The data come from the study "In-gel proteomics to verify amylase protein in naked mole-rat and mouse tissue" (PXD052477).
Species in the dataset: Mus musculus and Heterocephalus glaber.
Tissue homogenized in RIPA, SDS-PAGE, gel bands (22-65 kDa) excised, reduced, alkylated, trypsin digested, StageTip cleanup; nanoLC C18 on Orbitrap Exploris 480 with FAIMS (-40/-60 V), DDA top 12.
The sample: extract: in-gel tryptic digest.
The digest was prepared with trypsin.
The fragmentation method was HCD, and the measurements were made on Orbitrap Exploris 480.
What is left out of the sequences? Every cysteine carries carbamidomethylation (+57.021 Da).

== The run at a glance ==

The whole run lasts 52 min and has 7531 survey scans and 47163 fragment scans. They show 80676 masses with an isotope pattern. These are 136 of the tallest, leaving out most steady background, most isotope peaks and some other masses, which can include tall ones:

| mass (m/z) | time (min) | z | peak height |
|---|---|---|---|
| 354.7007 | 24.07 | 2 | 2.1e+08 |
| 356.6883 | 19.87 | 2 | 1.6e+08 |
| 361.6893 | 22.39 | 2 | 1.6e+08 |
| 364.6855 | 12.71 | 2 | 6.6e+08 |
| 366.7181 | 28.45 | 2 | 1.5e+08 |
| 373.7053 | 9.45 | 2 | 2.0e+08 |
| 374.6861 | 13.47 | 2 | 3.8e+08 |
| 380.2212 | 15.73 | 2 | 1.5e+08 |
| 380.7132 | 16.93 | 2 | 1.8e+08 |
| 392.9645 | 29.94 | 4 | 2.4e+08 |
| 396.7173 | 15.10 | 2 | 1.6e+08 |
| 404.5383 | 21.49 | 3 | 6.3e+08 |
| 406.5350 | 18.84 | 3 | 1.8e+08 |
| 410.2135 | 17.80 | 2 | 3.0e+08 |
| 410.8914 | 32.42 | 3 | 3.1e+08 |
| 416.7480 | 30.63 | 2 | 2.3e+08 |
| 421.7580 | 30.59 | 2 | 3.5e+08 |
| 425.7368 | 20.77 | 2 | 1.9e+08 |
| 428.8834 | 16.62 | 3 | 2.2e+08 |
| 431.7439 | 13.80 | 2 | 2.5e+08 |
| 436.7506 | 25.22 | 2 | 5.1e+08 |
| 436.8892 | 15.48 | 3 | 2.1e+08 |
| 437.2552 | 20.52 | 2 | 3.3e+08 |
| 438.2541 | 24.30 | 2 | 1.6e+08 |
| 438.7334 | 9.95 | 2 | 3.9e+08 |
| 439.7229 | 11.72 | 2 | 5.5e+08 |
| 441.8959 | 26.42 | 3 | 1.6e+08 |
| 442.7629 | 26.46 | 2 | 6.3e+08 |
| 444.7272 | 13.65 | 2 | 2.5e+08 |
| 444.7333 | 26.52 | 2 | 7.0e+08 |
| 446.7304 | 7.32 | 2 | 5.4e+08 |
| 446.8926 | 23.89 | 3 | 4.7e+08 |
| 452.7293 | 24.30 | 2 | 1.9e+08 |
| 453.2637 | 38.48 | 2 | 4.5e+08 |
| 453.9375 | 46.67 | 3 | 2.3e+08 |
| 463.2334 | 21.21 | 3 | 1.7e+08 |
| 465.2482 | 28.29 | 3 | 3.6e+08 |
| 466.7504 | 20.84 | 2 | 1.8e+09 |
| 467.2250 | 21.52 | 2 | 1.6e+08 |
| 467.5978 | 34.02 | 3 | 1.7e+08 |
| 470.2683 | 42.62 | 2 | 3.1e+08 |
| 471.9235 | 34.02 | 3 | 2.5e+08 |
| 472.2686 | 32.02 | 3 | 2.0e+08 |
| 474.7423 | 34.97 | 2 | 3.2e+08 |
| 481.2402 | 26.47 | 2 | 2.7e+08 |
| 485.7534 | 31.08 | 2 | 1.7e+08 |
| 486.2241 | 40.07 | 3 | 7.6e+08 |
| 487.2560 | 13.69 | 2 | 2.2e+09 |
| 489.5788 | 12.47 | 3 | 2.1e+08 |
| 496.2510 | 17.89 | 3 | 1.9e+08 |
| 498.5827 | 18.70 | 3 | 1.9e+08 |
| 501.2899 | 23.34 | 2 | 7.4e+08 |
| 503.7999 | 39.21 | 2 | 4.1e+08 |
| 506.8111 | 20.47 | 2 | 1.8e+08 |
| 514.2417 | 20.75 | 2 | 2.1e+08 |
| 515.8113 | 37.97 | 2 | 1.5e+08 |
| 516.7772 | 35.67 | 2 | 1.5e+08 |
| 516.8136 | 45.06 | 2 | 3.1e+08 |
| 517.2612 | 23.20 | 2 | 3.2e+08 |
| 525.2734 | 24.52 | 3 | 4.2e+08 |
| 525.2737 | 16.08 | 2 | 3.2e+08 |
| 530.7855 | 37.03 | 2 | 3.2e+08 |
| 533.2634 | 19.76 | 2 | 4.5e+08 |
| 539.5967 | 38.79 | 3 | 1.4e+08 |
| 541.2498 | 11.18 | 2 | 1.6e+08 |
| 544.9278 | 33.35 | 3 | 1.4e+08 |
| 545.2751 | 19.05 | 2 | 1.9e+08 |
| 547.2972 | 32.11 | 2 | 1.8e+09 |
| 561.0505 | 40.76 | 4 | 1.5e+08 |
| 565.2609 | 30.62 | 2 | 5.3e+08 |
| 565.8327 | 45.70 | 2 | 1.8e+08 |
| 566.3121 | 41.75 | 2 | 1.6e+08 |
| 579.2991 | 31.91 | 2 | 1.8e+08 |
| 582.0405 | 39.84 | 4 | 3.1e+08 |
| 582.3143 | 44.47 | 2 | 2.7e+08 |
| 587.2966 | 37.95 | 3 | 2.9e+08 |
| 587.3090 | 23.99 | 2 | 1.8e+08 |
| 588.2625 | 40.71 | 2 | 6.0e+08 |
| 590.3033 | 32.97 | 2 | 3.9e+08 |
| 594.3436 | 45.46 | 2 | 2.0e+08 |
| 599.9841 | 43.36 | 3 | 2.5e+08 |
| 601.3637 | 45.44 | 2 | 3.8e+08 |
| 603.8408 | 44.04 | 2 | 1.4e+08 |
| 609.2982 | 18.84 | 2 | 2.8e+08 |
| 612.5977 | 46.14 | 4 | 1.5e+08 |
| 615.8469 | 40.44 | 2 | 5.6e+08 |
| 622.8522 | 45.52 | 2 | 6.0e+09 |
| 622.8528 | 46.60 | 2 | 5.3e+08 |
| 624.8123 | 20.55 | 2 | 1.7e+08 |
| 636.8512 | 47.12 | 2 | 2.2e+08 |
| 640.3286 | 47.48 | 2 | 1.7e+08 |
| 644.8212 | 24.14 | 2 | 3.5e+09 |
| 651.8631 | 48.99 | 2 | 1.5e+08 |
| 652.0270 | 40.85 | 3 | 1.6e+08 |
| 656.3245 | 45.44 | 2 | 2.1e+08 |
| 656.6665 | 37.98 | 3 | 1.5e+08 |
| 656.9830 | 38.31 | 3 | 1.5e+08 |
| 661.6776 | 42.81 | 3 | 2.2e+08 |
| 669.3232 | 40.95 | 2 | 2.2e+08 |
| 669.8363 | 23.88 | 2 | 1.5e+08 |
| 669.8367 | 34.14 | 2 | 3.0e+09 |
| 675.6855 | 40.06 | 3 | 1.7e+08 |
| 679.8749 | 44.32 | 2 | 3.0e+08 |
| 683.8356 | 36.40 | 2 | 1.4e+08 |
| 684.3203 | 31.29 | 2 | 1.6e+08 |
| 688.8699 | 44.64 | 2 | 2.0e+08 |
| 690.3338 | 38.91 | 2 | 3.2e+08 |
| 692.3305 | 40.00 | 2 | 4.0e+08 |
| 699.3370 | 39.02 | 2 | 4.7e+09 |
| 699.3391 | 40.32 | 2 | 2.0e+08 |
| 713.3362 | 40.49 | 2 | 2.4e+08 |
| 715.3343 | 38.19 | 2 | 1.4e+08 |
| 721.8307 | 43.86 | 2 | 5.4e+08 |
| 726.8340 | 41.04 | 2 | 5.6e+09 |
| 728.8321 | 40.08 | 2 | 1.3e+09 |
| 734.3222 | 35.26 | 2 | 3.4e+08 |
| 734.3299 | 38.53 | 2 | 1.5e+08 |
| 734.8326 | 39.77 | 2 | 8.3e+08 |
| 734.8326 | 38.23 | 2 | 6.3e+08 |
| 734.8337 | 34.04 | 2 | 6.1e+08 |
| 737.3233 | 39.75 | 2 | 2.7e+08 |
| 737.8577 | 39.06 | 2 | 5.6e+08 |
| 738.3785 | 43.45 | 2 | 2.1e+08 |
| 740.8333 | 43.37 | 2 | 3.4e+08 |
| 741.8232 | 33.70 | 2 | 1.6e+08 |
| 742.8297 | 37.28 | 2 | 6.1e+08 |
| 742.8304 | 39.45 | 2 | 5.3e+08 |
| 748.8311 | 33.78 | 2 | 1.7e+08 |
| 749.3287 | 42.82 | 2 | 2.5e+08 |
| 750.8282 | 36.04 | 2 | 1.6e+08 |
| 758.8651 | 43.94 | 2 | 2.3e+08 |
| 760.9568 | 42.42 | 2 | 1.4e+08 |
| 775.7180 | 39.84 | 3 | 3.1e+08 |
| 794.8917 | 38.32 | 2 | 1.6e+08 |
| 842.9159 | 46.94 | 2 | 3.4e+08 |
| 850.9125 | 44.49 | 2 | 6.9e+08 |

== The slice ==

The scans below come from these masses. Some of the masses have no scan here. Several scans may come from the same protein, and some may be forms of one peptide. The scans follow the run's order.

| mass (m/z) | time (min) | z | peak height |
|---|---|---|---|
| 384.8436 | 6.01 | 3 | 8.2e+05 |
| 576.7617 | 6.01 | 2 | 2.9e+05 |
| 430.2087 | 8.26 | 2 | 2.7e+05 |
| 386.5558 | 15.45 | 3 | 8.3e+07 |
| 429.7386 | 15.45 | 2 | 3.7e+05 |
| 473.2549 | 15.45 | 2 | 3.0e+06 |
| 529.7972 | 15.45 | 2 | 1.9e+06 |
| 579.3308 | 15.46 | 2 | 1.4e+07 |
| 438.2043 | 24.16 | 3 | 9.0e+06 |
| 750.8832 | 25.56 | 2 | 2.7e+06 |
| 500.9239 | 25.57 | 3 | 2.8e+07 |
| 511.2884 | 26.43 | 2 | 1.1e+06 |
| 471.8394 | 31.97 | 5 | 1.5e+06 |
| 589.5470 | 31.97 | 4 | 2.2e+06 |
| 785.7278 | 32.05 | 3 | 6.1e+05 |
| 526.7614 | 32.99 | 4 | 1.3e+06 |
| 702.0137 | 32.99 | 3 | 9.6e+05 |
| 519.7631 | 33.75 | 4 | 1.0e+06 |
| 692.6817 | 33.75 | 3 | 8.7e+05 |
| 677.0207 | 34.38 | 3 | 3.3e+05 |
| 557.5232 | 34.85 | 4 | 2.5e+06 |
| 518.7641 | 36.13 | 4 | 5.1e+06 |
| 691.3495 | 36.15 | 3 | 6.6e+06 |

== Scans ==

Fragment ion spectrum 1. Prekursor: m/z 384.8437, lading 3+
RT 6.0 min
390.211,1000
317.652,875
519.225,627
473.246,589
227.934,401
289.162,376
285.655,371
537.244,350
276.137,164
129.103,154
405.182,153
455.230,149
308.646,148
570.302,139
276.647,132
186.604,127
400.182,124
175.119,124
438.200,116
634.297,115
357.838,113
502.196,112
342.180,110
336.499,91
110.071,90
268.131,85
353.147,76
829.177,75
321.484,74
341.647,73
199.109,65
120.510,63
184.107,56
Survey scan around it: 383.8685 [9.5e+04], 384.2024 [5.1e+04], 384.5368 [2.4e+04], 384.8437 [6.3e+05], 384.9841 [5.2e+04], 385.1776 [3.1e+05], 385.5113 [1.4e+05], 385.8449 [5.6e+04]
Rank 1: M[Oxidation]KENPM[Oxidation]TNR, probability 0.99
Fragment ions: 175.119 is y1, 186.604 is y3-H2O^2+, 276.137 is b2, 285.655 is y5-CH4SO^2+, 289.162 is y2, 317.652 is y5^2+, 390.211 is y3, 405.182 is b3, 473.246 is y4-CH4SO, 502.196 is b4-NH3, 519.225 is b4, 537.244 is y4, 570.302 is y5-CH4SO, 634.297 is y5

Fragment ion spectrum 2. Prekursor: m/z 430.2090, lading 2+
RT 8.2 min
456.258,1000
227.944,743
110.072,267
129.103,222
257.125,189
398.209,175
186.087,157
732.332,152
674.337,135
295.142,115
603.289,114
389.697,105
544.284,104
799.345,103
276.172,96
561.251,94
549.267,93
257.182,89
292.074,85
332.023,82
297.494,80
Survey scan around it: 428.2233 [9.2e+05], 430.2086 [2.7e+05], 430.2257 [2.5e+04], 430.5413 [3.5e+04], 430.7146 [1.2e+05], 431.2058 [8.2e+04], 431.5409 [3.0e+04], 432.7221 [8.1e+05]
Rank 1: ANAM[Oxidation]PSPR, probability 0.90
Fragment ions: 186.087 is b2, 257.125 is b3, 398.209 is parent-CH4SO^2+, 456.258 is y4, 603.289 is y5, 674.337 is y6

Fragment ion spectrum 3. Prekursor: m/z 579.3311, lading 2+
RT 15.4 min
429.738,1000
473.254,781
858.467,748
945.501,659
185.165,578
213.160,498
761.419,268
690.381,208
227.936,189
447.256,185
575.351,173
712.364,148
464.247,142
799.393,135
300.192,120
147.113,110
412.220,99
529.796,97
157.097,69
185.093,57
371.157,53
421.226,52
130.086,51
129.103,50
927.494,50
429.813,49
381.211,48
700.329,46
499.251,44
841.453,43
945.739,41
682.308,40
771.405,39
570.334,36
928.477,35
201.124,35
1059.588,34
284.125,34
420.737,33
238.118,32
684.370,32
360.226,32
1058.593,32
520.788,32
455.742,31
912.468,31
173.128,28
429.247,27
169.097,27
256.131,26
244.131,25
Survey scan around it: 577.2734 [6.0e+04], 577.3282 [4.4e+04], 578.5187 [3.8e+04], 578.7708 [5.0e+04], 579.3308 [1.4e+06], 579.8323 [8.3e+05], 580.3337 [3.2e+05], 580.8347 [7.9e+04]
Rank 1: VLSPADKSNVK, probability 0.99
Fragment ions: 129.103 is y1-H2O, 130.086 is y1-NH3, 147.113 is y1, 157.097 is internal SP-CO, 169.097 is internal PA, 173.128 is internal LS-CO, 185.093 is internal SP, 185.165 is a2, 201.124 is internal LS, 213.160 is b2, 238.118 is internal SPA-H2O, 244.131 is internal DK, 256.131 is internal SPA, 284.125 is internal PAD, 300.192 is b3, 360.226 is y3, 371.157 is internal SPAD, 381.211 is y7^2+, 412.220 is internal PADK, 420.737 is y8-H2O^2+, 421.226 is y8-NH3^2+, 429.247 is y4-H2O, 429.738 is y8^2+, 447.256 is y4, 464.247 is y9-H2O^2+, 473.254 is y9^2+, 499.251 is internal PADKS, 520.788 is y10-H2O^2+, 529.796 is y10^2+, 575.351 is y5, 690.381 is y6, 761.419 is y7, 858.467 is y8, 927.494 is y9-H2O, 928.477 is y9-NH3, 945.501 is y9, 1058.593 is y10, 1059.588 is y10 iso1

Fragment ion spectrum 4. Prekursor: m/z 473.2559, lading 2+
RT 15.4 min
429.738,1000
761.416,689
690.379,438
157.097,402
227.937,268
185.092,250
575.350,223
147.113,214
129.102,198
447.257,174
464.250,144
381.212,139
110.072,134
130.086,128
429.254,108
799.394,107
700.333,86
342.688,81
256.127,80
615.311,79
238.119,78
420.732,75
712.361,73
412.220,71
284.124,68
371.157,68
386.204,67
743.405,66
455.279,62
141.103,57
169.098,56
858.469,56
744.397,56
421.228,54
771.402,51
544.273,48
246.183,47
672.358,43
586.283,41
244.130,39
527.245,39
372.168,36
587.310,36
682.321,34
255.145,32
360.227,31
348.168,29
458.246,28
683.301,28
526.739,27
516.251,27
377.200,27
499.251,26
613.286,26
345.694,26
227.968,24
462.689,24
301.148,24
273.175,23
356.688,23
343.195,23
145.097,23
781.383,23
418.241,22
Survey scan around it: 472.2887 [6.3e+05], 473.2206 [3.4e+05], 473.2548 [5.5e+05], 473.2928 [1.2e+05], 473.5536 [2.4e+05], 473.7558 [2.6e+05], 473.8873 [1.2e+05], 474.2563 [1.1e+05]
Relative to scan 3, this peptide measures about 212.15 Da lighter. The two peak together, so the shorter may have broken off the longer in the ion source. Recurring here: that scan's y3, y4, y5, y6, y7, y7^2+, y8 and y8^2+.
Rank 1: SPADKSNVK, probability 0.99
Fragment ions: 129.102 is y1-H2O, 130.086 is y1-NH3, 141.103 is internal PA-CO, 147.113 is y1, 157.097 is a2, 169.098 is internal PA, 185.092 is b2, 238.119 is b3-H2O, 244.130 is internal DK, 246.183 is y2, 256.127 is b3, 284.124 is internal PAD, 343.195 is y3-NH3, 345.694 is y6^2+, 360.227 is y3, 371.157 is b4, 381.212 is y7^2+, 412.220 is internal PADK, 420.732 is y8-H2O^2+, 421.228 is y8-NH3^2+, 429.738 is y8^2+, 447.257 is y4, 464.250 is parent-H2O^2+, 499.251 is b5, 575.350 is y5, 586.283 is b6, 682.321 is b7-H2O, 683.301 is b7-NH3, 690.379 is y6, 700.333 is b7, 743.405 is y7-H2O, 744.397 is y7-NH3, 761.416 is y7, 771.402 is a8, 781.383 is b8-H2O, 799.394 is b8, 858.469 is y8

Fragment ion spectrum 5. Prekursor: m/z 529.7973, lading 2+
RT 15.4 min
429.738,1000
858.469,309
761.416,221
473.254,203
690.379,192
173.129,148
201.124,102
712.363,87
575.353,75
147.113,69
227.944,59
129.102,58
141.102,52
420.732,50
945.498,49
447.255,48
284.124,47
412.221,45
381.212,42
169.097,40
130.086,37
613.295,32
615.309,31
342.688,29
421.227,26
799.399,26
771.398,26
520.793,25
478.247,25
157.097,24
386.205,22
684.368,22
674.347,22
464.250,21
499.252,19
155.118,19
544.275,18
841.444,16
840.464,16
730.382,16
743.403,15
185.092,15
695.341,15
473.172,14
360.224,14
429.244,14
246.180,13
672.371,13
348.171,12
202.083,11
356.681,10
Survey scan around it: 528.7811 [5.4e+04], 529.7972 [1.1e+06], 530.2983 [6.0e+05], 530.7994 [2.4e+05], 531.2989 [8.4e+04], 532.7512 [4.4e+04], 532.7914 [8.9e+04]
Relative to scan 3, the neutral mass is about 99.07 Da lighter. The two peak together, so the shorter may have broken off the longer in the ion source. Recurring here: that scan's y5, y6, y7, y7^2+, y8, y8^2+, y9 and y9^2+. Moved by the same mass: that scan's b3 to 201.124 (b2 here).
Rank 1: LSPADKSNVK, probability 0.99
Fragment ions: 129.102 is y1-H2O, 130.086 is y1-NH3, 141.102 is internal PA-CO, 147.113 is y1, 157.097 is internal SP-CO, 169.097 is internal PA, 173.129 is a2, 185.092 is internal SP, 201.124 is b2, 202.083 is internal SN, 246.180 is y2, 284.124 is internal PAD, 360.224 is y3, 381.212 is y7^2+, 412.221 is internal PADK, 420.732 is y8-H2O^2+, 421.227 is y8-NH3^2+, 429.244 is y4-H2O, 429.738 is y8^2+, 447.255 is y4, 464.250 is y9-H2O^2+, 473.254 is y9^2+, 499.252 is internal PADKS, 520.793 is parent-H2O^2+, 575.353 is y5, 613.295 is internal PADKSN, 672.371 is y6-H2O, 690.379 is y6, 743.403 is y7-H2O, 761.416 is y7, 840.464 is y8-H2O, 841.444 is y8-NH3, 858.469 is y8, 945.498 is y9

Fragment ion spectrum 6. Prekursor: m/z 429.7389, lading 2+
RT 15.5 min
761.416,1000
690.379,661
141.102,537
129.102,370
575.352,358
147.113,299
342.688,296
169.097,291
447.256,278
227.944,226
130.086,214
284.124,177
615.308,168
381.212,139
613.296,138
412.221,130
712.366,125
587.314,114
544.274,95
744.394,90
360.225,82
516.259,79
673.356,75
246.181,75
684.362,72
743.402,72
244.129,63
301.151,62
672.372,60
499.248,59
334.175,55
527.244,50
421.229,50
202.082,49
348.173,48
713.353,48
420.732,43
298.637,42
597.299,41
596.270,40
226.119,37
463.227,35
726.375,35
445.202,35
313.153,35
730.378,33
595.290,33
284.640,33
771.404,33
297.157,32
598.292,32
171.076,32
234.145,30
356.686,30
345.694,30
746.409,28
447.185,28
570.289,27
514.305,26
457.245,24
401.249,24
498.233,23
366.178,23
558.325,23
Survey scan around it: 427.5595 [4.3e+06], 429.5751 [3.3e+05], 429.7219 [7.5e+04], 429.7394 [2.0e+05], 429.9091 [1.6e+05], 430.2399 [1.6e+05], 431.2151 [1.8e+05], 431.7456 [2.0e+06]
Relative to scan 4, the neutral mass is about 87.03 Da lighter. The two peak together, so the shorter may have broken off the longer in the ion source. Recurring here: scan 4's y2, y3, y4, y5, y6, y6^2+, y7 and y7^2+. Shifted by that mass: scan 4's b3 to 169.097 (b2 here), b4 to 284.124 (b3 here), b5 to 412.221 (b4 here), b6 to 499.248 (b5 here), b7 to 613.296 (b6 here).
Rank 1: PADKSNVK, probability 0.99
Fragment ions: 129.102 is y1-H2O, 130.086 is y1-NH3, 141.102 is a2, 147.113 is y1, 169.097 is b2, 202.082 is internal SN, 244.129 is internal DK, 246.181 is y2, 284.124 is b3, 298.637 is b6-NH3^2+, 301.151 is internal SNV, 345.694 is y6^2+, 348.173 is b7-NH3^2+, 356.686 is b7^2+, 360.225 is y3, 381.212 is y7^2+, 412.221 is b4, 420.732 is parent-H2O^2+, 421.229 is parent-NH3^2+, 445.202 is internal DKSN, 447.256 is y4, 499.248 is b5, 558.325 is y5-NH3, 575.352 is y5, 595.290 is b6-H2O, 596.270 is b6-NH3, 613.296 is b6, 672.372 is y6-H2O, 673.356 is y6-NH3, 690.379 is y6, 712.366 is b7, 743.402 is y7-H2O, 744.394 is y7-NH3, 761.416 is y7

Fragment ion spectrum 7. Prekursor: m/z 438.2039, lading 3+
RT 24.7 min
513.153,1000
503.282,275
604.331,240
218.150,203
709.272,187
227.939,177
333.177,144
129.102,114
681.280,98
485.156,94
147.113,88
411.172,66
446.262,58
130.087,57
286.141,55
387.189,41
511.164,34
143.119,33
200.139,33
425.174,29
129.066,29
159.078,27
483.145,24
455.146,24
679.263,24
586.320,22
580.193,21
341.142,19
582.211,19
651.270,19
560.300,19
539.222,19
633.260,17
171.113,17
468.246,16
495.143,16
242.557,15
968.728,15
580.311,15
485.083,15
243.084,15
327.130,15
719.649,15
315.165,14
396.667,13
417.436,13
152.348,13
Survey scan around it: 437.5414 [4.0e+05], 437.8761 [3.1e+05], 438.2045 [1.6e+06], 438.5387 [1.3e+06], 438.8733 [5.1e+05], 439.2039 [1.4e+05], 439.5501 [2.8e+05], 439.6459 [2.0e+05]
Rank 1: no reliable match

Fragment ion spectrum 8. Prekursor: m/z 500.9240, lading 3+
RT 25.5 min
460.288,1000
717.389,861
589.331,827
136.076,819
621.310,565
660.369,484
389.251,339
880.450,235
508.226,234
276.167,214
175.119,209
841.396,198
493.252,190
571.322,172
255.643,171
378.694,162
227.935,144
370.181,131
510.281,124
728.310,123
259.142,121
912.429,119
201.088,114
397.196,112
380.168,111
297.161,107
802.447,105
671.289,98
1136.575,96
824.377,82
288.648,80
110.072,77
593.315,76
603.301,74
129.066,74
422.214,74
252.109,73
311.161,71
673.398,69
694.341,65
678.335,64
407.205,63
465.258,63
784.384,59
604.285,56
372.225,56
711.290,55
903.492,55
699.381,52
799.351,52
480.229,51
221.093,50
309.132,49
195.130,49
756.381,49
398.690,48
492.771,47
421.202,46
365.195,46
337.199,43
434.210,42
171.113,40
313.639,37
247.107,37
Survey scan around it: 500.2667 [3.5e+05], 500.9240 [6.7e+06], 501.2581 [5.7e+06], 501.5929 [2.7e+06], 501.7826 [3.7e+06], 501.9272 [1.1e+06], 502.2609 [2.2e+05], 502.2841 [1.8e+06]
Rank 1: IGGHGAQYGAEALTR, probability 0.99
Fragment ions: 110.072 is imm. H, 129.066 is internal GA, 136.076 is imm. Y, 171.113 is b2, 175.119 is y1, 195.130 is y3^2+, 201.088 is internal AE, 221.093 is internal YG, 252.109 is internal GGH, 259.142 is y2-NH3, 276.167 is y2, 309.132 is internal GGHG, 311.161 is b7^2+, 337.199 is a4, 365.195 is b4, 372.225 is y3-NH3, 389.251 is y3, 421.202 is b9^2+, 422.214 is b5, 460.288 is y4, 465.258 is a6, 493.252 is b6, 571.322 is y5-H2O, 589.331 is y5, 593.315 is a7, 603.301 is b7-H2O, 604.285 is b7-NH3, 621.310 is b7, 660.369 is y6, 694.341 is y14^2+, 699.381 is y7-H2O, 717.389 is y7, 824.377 is b9-NH3, 841.396 is b9, 880.450 is y8, 912.429 is b10, 1136.575 is y11

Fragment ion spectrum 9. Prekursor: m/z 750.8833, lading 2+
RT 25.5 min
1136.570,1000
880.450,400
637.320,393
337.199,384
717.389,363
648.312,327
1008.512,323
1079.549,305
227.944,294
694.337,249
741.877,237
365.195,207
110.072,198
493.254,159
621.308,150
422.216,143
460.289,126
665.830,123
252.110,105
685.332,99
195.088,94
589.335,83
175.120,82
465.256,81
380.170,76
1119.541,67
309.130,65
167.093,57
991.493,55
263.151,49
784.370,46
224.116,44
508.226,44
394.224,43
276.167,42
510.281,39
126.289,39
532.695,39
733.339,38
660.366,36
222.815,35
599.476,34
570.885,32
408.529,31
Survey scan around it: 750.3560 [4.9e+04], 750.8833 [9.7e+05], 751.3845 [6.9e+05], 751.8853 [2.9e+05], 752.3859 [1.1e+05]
The same neutral mass as scan 8, in a different charge state and at about the same time. Shared peaks include scan 8's y2, y4, y5, y6, y7, y8, y11 and y14^2+.
Rank 1: IGGHGAQYGAEALTR, probability 0.99
Fragment ions: 110.072 is imm. H, 167.093 is internal GH-CO, 175.120 is y1, 195.088 is internal GH, 252.110 is internal GGH, 276.167 is y2, 309.130 is internal GGHG, 337.199 is a4, 365.195 is b4, 422.216 is b5, 460.289 is y4, 465.256 is a6, 493.254 is b6, 589.335 is y5, 621.308 is b7, 637.320 is y12^2+, 660.366 is y6, 665.830 is y13^2+, 685.332 is y14-H2O^2+, 694.337 is y14^2+, 717.389 is y7, 741.877 is parent-H2O^2+, 784.370 is b8, 880.450 is y8, 991.493 is y9-NH3, 1008.512 is y9, 1079.549 is y10, 1119.541 is y11-NH3, 1136.570 is y11

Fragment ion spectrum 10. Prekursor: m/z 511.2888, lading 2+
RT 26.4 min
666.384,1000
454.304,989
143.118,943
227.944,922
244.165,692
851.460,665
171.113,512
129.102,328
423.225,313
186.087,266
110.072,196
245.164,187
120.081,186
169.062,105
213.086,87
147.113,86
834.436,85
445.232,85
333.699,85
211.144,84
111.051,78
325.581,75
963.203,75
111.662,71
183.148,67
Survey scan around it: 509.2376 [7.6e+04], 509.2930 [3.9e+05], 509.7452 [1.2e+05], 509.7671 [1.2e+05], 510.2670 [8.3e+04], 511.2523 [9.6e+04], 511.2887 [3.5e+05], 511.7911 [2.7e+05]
Rank 1: AVGQPDPLPK, probability 0.99
Fragment ions: 129.102 is y1-H2O, 143.118 is a2, 147.113 is y1, 171.113 is b2, 183.148 is internal PL-CO, 186.087 is internal GQ, 211.144 is internal PL, 213.086 is internal PD, 244.165 is y2, 333.699 is y6^2+, 423.225 is internal PDPL, 454.304 is y4, 666.384 is y6, 834.436 is y8-NH3, 851.460 is y8

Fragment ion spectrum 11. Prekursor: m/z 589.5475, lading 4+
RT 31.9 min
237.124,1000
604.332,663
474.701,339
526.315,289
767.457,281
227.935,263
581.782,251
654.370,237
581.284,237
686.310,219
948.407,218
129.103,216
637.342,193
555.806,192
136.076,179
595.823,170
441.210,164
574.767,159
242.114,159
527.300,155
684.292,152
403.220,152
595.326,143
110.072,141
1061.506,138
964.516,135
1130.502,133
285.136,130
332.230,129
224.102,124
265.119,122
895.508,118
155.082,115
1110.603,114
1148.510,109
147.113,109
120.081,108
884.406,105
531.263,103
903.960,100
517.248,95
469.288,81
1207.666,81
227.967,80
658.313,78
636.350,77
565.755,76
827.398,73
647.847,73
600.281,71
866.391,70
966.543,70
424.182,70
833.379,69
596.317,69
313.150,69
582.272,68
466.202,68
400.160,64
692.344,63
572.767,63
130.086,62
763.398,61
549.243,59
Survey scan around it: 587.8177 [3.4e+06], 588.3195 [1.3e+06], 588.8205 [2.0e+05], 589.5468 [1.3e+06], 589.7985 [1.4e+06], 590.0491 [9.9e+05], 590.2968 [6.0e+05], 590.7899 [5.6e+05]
Rank 1: TYFHHFDLSPGSAQIQGHGKK, probability 0.99
Fragment ions: 110.072 is imm. H, 120.081 is imm. F, 129.103 is y1-H2O, 130.086 is y1-NH3, 136.076 is imm. Y, 147.113 is y1, 155.082 is internal PG, 224.102 is internal SPG-H2O, 237.124 is a2, 242.114 is internal SPG, 265.119 is b2, 285.136 is internal FH, 313.150 is internal PGSA, 332.230 is y3, 400.160 is internal HFD, 403.220 is y12^3+, 441.210 is internal PGSAQ, 469.288 is y4, 474.701 is b7^2+, 526.315 is y5, 527.300 is y10^2+, 549.243 is b4, 555.806 is y11^2+, 565.755 is b9-H2O^2+, 574.767 is b9^2+, 595.326 is y12-H2O^2+, 595.823 is y12-NH3^2+, 604.332 is y12^2+, 637.342 is y6-NH3, 647.847 is y13^2+, 654.370 is y6, 658.313 is a5, 686.310 is b5, 767.457 is y7, 833.379 is b6, 895.508 is y8, 903.960 is y17^2+, 948.407 is b7, 966.543 is y9, 1110.603 is y11, 1130.502 is b9-H2O, 1148.510 is b9, 1207.666 is y12

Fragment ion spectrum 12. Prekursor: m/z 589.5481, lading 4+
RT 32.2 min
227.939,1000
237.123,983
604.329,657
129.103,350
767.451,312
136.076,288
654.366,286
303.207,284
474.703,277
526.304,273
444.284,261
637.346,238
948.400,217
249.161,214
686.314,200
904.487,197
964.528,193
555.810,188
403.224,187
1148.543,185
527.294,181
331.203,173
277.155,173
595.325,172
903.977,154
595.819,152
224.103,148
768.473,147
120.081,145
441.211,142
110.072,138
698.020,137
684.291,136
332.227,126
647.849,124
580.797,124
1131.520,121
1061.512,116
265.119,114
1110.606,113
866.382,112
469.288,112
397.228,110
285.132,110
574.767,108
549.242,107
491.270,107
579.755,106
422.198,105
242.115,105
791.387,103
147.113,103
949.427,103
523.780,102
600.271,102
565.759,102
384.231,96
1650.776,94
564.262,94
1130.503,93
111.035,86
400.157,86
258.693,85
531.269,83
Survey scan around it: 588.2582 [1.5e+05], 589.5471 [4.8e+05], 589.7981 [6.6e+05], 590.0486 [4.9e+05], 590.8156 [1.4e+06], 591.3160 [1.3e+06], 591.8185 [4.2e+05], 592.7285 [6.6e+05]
Same precursor as scan 11 and at about the same time. The peaks in common include scan 11's y7, y10^2+, y11, y11^2+, y12^2+, y12^3+, y13^2+ and y17^2+.
Rank 1: TYFHHFDLSPGSAQIQGHGKK, probability 0.99
Fragment ions: 110.072 is imm. H, 120.081 is imm. F, 129.103 is y1-H2O, 136.076 is imm. Y, 147.113 is y1, 224.103 is internal SPG-H2O, 237.123 is a2, 242.115 is internal SPG, 265.119 is b2, 332.227 is y3, 384.231 is y7^2+, 403.224 is y12^3+, 441.211 is internal PGSAQ, 469.288 is y4, 474.703 is b7^2+, 526.304 is y5, 527.294 is y10^2+, 549.242 is b4, 555.810 is y11^2+, 565.759 is b9-H2O^2+, 574.767 is b9^2+, 595.325 is y12-H2O^2+, 595.819 is y12-NH3^2+, 604.329 is y12^2+, 637.346 is y6-NH3, 647.849 is y13^2+, 654.366 is y6, 686.314 is b5, 767.451 is y7, 903.977 is y17^2+, 904.487 is y17^2+ iso1, 948.400 is b7, 1110.606 is y11, 1130.503 is b9-H2O

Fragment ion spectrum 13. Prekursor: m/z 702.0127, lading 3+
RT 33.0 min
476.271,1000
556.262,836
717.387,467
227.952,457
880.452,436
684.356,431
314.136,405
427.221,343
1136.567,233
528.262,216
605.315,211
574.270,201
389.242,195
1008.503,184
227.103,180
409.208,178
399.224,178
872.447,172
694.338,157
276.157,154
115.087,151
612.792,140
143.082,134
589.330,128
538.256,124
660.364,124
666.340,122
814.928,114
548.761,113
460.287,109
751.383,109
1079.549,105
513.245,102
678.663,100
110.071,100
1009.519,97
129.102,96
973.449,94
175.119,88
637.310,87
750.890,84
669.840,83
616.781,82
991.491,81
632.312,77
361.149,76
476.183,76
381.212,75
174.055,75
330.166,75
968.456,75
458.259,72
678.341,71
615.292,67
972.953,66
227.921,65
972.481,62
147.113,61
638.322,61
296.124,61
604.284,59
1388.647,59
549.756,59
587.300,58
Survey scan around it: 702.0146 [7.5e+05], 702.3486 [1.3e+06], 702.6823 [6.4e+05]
Relative to scan 9, this peptide measures about 603.26 Da heavier. Recurring here: scan 9's y6, y7, y8, y9, y10, y11, y12^2+ and y14^2+. Moved by the same mass: scan 9's b4 to 968.456 (b9 here).
Rank 1: AAW[Dioxidation]DKIGGHGAQYGAEALTR, probability 0.90
Fragment ions: 110.071 is imm. H, 115.087 is a2, 143.082 is b2, 175.119 is y1, 361.149 is b3, 460.287 is y4, 476.183 is b4, 513.245 is b10^2+, 548.761 is b11^2+, 589.330 is y5, 612.792 is b12^2+, 637.310 is y12^2+, 660.364 is y6, 694.338 is y14^2+, 717.387 is y7, 750.890 is y15^2+, 814.928 is y16^2+, 872.447 is y17^2+, 880.452 is y8, 968.456 is b9, 972.481 is y18-H2O^2+, 972.953 is y18-NH3^2+, 973.449 is y18-NH3^2+ iso1, 991.491 is y9-NH3, 1008.503 is y9, 1079.549 is y10, 1136.567 is y11

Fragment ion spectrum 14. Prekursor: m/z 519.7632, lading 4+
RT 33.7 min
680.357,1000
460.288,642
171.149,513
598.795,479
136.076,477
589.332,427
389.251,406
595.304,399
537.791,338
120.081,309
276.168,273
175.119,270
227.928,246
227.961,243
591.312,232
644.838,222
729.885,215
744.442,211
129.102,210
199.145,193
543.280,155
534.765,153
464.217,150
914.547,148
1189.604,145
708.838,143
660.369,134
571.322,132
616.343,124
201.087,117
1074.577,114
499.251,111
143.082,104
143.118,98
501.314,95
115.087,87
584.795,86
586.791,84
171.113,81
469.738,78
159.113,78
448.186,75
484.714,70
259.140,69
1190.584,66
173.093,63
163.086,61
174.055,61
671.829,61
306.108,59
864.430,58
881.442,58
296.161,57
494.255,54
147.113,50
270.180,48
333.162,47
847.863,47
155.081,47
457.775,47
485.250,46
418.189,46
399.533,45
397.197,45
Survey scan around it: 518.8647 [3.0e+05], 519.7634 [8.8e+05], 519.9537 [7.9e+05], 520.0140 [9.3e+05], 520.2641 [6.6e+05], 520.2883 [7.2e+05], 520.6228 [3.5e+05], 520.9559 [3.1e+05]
Compared with scan 13, the neutral mass is about 27.99 Da lighter. Shared peaks include that scan's b2, y1, y4, y5 and y6. Moved by the same mass, divided by the ion's charge: scan 13's b4 to 448.186, b10^2+ to 499.251, b11^2+ to 534.765, b12^2+ to 598.795.
Rank 1: AAW[Trp->Kynurenin]DKIGGHGAQYGAEALTR, probability 0.85
Fragment ions: 115.087 is a2, 136.076 is imm. Y, 143.082 is b2, 175.119 is y1, 259.140 is y2-NH3, 276.168 is y2, 389.251 is y3, 399.533 is b12^3+, 448.186 is b4, 460.288 is y4, 499.251 is b10^2+, 534.765 is b11^2+, 571.322 is y5-H2O, 589.332 is y5, 598.795 is b12^2+, 660.369 is y6, 708.838 is b14^2+

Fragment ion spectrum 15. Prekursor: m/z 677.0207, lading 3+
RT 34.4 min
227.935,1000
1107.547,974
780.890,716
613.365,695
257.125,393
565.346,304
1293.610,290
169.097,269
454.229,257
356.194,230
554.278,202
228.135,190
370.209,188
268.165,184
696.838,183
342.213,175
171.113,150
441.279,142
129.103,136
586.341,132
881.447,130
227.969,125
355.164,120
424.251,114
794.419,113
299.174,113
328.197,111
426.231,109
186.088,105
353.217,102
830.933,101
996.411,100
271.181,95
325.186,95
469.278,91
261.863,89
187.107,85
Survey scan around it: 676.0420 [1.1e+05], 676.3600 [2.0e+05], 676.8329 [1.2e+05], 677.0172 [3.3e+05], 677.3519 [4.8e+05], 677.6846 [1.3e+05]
Rank 1: LGGAAVPAVGEPESGGDYRVK, probability 0.99
Fragment ions: 129.103 is y1-H2O, 169.097 is internal PA, 171.113 is b2, 186.088 is internal GGA, 228.135 is b3, 257.125 is internal GGAA, 268.165 is internal AVP, 299.174 is b4, 325.186 is internal PAVG, 342.213 is a5, 370.209 is b5, 441.279 is a6, 454.229 is internal PAVGE, 469.278 is b6, 554.278 is y10^2+, 565.346 is y4, 696.838 is y13^2+, 780.890 is y15^2+, 794.419 is y7, 881.447 is y8, 1107.547 is y10, 1293.610 is y12

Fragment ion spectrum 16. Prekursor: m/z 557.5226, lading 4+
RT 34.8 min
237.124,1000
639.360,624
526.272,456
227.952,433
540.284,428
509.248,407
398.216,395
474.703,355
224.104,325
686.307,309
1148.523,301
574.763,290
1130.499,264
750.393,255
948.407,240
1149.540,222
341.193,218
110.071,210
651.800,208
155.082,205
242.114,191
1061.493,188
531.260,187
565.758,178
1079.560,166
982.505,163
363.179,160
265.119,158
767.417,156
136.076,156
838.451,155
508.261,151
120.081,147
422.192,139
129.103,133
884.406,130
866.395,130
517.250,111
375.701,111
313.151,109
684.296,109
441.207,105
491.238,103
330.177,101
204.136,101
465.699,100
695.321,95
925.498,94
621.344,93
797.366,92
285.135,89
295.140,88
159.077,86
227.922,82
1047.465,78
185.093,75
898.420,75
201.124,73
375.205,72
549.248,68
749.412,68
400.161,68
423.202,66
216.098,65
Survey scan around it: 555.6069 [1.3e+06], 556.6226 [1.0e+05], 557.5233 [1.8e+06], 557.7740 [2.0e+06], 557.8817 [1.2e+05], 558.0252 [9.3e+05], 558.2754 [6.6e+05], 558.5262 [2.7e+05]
Against scan 11, the neutral mass is about 128.10 Da lighter. Shared peaks include scan 11's b2, b4, b5, b7, b7^2+, b9 and b9^2+. Shifted by that mass: that scan's y3 to 204.136 (y2 here), y4 to 341.193 (y3 here), y5 to 398.216 (y4 here), y6 to 526.272 (y5 here), y7 to 639.360 (y6 here).
Rank 1: TYFHHFDLSPGSAQIQGHGK, probability 0.99
Fragment ions: 110.071 is imm. H, 120.081 is imm. F, 129.103 is y1-H2O, 136.076 is imm. Y, 155.082 is internal PG, 159.077 is internal SA, 185.093 is internal SP, 201.124 is internal LS, 204.136 is y2, 216.098 is internal GSA, 224.104 is internal SPG-H2O, 237.124 is a2, 242.114 is internal SPG, 265.119 is b2, 285.135 is internal FH, 313.151 is internal PGSA, 341.193 is y3, 375.701 is y7-NH3^2+, 398.216 is y4, 400.161 is internal HFD, 422.192 is internal FHH, 441.207 is internal PGSAQ, 465.699 is b7-H2O^2+, 474.703 is b7^2+, 509.248 is y5-NH3, 526.272 is y5, 540.284 is y11^2+, 549.248 is b4, 565.758 is b9-H2O^2+, 574.763 is b9^2+, 639.360 is y6, 651.800 is b11^2+, 686.307 is b5, 695.321 is b12^2+, 750.393 is y7-NH3, 767.417 is y7, 838.451 is y8, 925.498 is y9, 948.407 is b7, 982.505 is y10, 1061.493 is b8, 1079.560 is y11, 1130.499 is b9-H2O, 1148.523 is b9

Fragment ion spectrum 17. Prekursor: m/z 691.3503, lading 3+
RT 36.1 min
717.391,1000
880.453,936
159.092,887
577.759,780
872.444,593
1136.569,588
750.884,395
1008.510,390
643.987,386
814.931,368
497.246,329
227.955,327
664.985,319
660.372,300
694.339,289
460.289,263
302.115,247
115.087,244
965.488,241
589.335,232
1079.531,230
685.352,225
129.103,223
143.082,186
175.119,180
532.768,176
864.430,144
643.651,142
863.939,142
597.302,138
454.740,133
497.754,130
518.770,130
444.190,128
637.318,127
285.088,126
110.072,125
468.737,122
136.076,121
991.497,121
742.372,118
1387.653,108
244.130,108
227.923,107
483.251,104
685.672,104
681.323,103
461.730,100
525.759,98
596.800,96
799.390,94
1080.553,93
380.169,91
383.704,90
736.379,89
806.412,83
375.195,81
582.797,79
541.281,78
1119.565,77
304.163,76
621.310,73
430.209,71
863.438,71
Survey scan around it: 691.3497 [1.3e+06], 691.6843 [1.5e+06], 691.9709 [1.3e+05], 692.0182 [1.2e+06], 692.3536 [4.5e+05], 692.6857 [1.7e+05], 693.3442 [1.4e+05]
Against scan 14, this peptide measures about 3.99 Da lighter. The peaks in common include that scan's b2, y1, y4, y5 and y6. Shifted by that mass, divided by the ion's charge: that scan's b4 to 444.190, b10^2+ to 497.246, b11^2+ to 532.768, b12^2+ to 596.800.
Rank 1: AAWDKIGGHGAQYGAEALTR, probability 0.99
Fragment ions: 110.072 is imm. H, 115.087 is a2, 136.076 is imm. Y, 143.082 is b2, 159.092 is imm. W, 175.119 is y1, 244.130 is internal DK, 302.115 is internal WD, 430.209 is internal WDK, 444.190 is b4, 460.289 is y4, 468.737 is b9^2+, 497.246 is b10^2+, 532.768 is b11^2+, 589.335 is y5, 596.800 is b12^2+, 597.302 is b12^2+ iso1, 637.318 is y12^2+, 660.372 is y6, 685.352 is parent-H2O^3+, 685.672 is parent-NH3^3+, 694.339 is y14^2+, 717.391 is y7, 742.372 is b15^2+, 750.884 is y15^2+, 806.412 is y16-NH3^2+, 814.931 is y16^2+, 863.438 is y8-NH3, 863.939 is y17-NH3^2+, 872.444 is y17^2+, 880.453 is y8, 965.488 is y18^2+, 991.497 is y9-NH3, 1008.510 is y9, 1136.569 is y11, 1387.653 is y14

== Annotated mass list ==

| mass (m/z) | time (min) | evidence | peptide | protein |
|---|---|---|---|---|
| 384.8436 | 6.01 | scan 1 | M[Oxidation]KENPM[Oxidation]TNR | Sulfotransferase (G5CB88) |
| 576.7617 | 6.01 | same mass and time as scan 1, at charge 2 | M[Oxidation]KENPM[Oxidation]TNR | Sulfotransferase (G5CB88) |
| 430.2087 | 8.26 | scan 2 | ANAM[Oxidation]PSPR | Sulfotransferase (G5CB88) |
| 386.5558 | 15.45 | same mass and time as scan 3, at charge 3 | VLSPADKSNVK | Hemoglobin subunit alpha (G5BXY1) (or a close relative) |
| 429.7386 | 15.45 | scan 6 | PADKSNVK | Hemoglobin subunit alpha (G5BXY1) (or a close relative) |
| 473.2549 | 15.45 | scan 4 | SPADKSNVK | Hemoglobin subunit alpha (G5BXY1) (or a close relative) |
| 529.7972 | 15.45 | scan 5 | LSPADKSNVK | Hemoglobin subunit alpha (G5BXY1) (or a close relative) |
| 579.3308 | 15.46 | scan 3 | VLSPADKSNVK | Hemoglobin subunit alpha (G5BXY1) (or a close relative) |
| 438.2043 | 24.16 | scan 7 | unknown | - |
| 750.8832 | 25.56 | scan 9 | IGGHGAQYGAEALTR | Hemoglobin subunit alpha (G5BXY1) (or a close relative) |
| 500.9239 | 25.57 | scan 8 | IGGHGAQYGAEALTR | Hemoglobin subunit alpha (G5BXY1) (or a close relative) |
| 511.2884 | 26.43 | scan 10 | AVGQPDPLPK | Mrps2 |
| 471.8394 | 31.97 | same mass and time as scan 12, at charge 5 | TYFHHFDLSPGSAQIQGHGKK | Hemoglobin subunit alpha (G5BXY1) (or a close relative) |
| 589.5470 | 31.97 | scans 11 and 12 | TYFHHFDLSPGSAQIQGHGKK | Hemoglobin subunit alpha (G5BXY1) (or a close relative) |
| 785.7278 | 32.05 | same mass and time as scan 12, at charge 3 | TYFHHFDLSPGSAQIQGHGKK | Hemoglobin subunit alpha (G5BXY1) (or a close relative) |
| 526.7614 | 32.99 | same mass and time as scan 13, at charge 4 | AAW[Dioxidation]DKIGGHGAQYGAEALTR | Hemoglobin subunit alpha (G5BXY1) (or a close relative) |
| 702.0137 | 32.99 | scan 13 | AAW[Dioxidation]DKIGGHGAQYGAEALTR | Hemoglobin subunit alpha (G5BXY1) (or a close relative) |
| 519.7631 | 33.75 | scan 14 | AAW[Trp->Kynurenin]DKIGGHGAQYGAEALTR | Hemoglobin subunit alpha (G5BXY1) (or a close relative) |
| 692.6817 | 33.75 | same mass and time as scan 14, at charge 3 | AAW[Trp->Kynurenin]DKIGGHGAQYGAEALTR | Hemoglobin subunit alpha (G5BXY1) (or a close relative) |
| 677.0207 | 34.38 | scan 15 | LGGAAVPAVGEPESGGDYRVK | Mrps2 |
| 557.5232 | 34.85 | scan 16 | TYFHHFDLSPGSAQIQGHGK | Hemoglobin subunit alpha (G5BXY1) (or a close relative) |
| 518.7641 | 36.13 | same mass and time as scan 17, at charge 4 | AAWDKIGGHGAQYGAEALTR | Hemoglobin subunit alpha (G5BXY1) (or a close relative) |
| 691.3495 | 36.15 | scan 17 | AAWDKIGGHGAQYGAEALTR | Hemoglobin subunit alpha (G5BXY1) (or a close relative) |

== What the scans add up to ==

- Scans 1 and 2: 2 peptides of Sulfotransferase (GW7_05150, G5CB88, Heterocephalus glaber). These scans cover residues 360-367 and 496-504 of its 559 residues.
- Scans 3, 4, 5, 6, 8, 9, 11, 12, 13, 14, 16 and 17: 8 peptides of Hemoglobin subunit alpha (LOC101704581, G5BXY1, Heterocephalus glaber). These scans cover residues 2-32 and 42-62 of its 142 residues.
- Scans 10 and 15: 2 peptides of Small ribosomal subunit protein uS2m (Mrps2, A0AAX6PCT7, Heterocephalus glaber). These scans cover residues 36-56 and 274-283 of its 285 residues.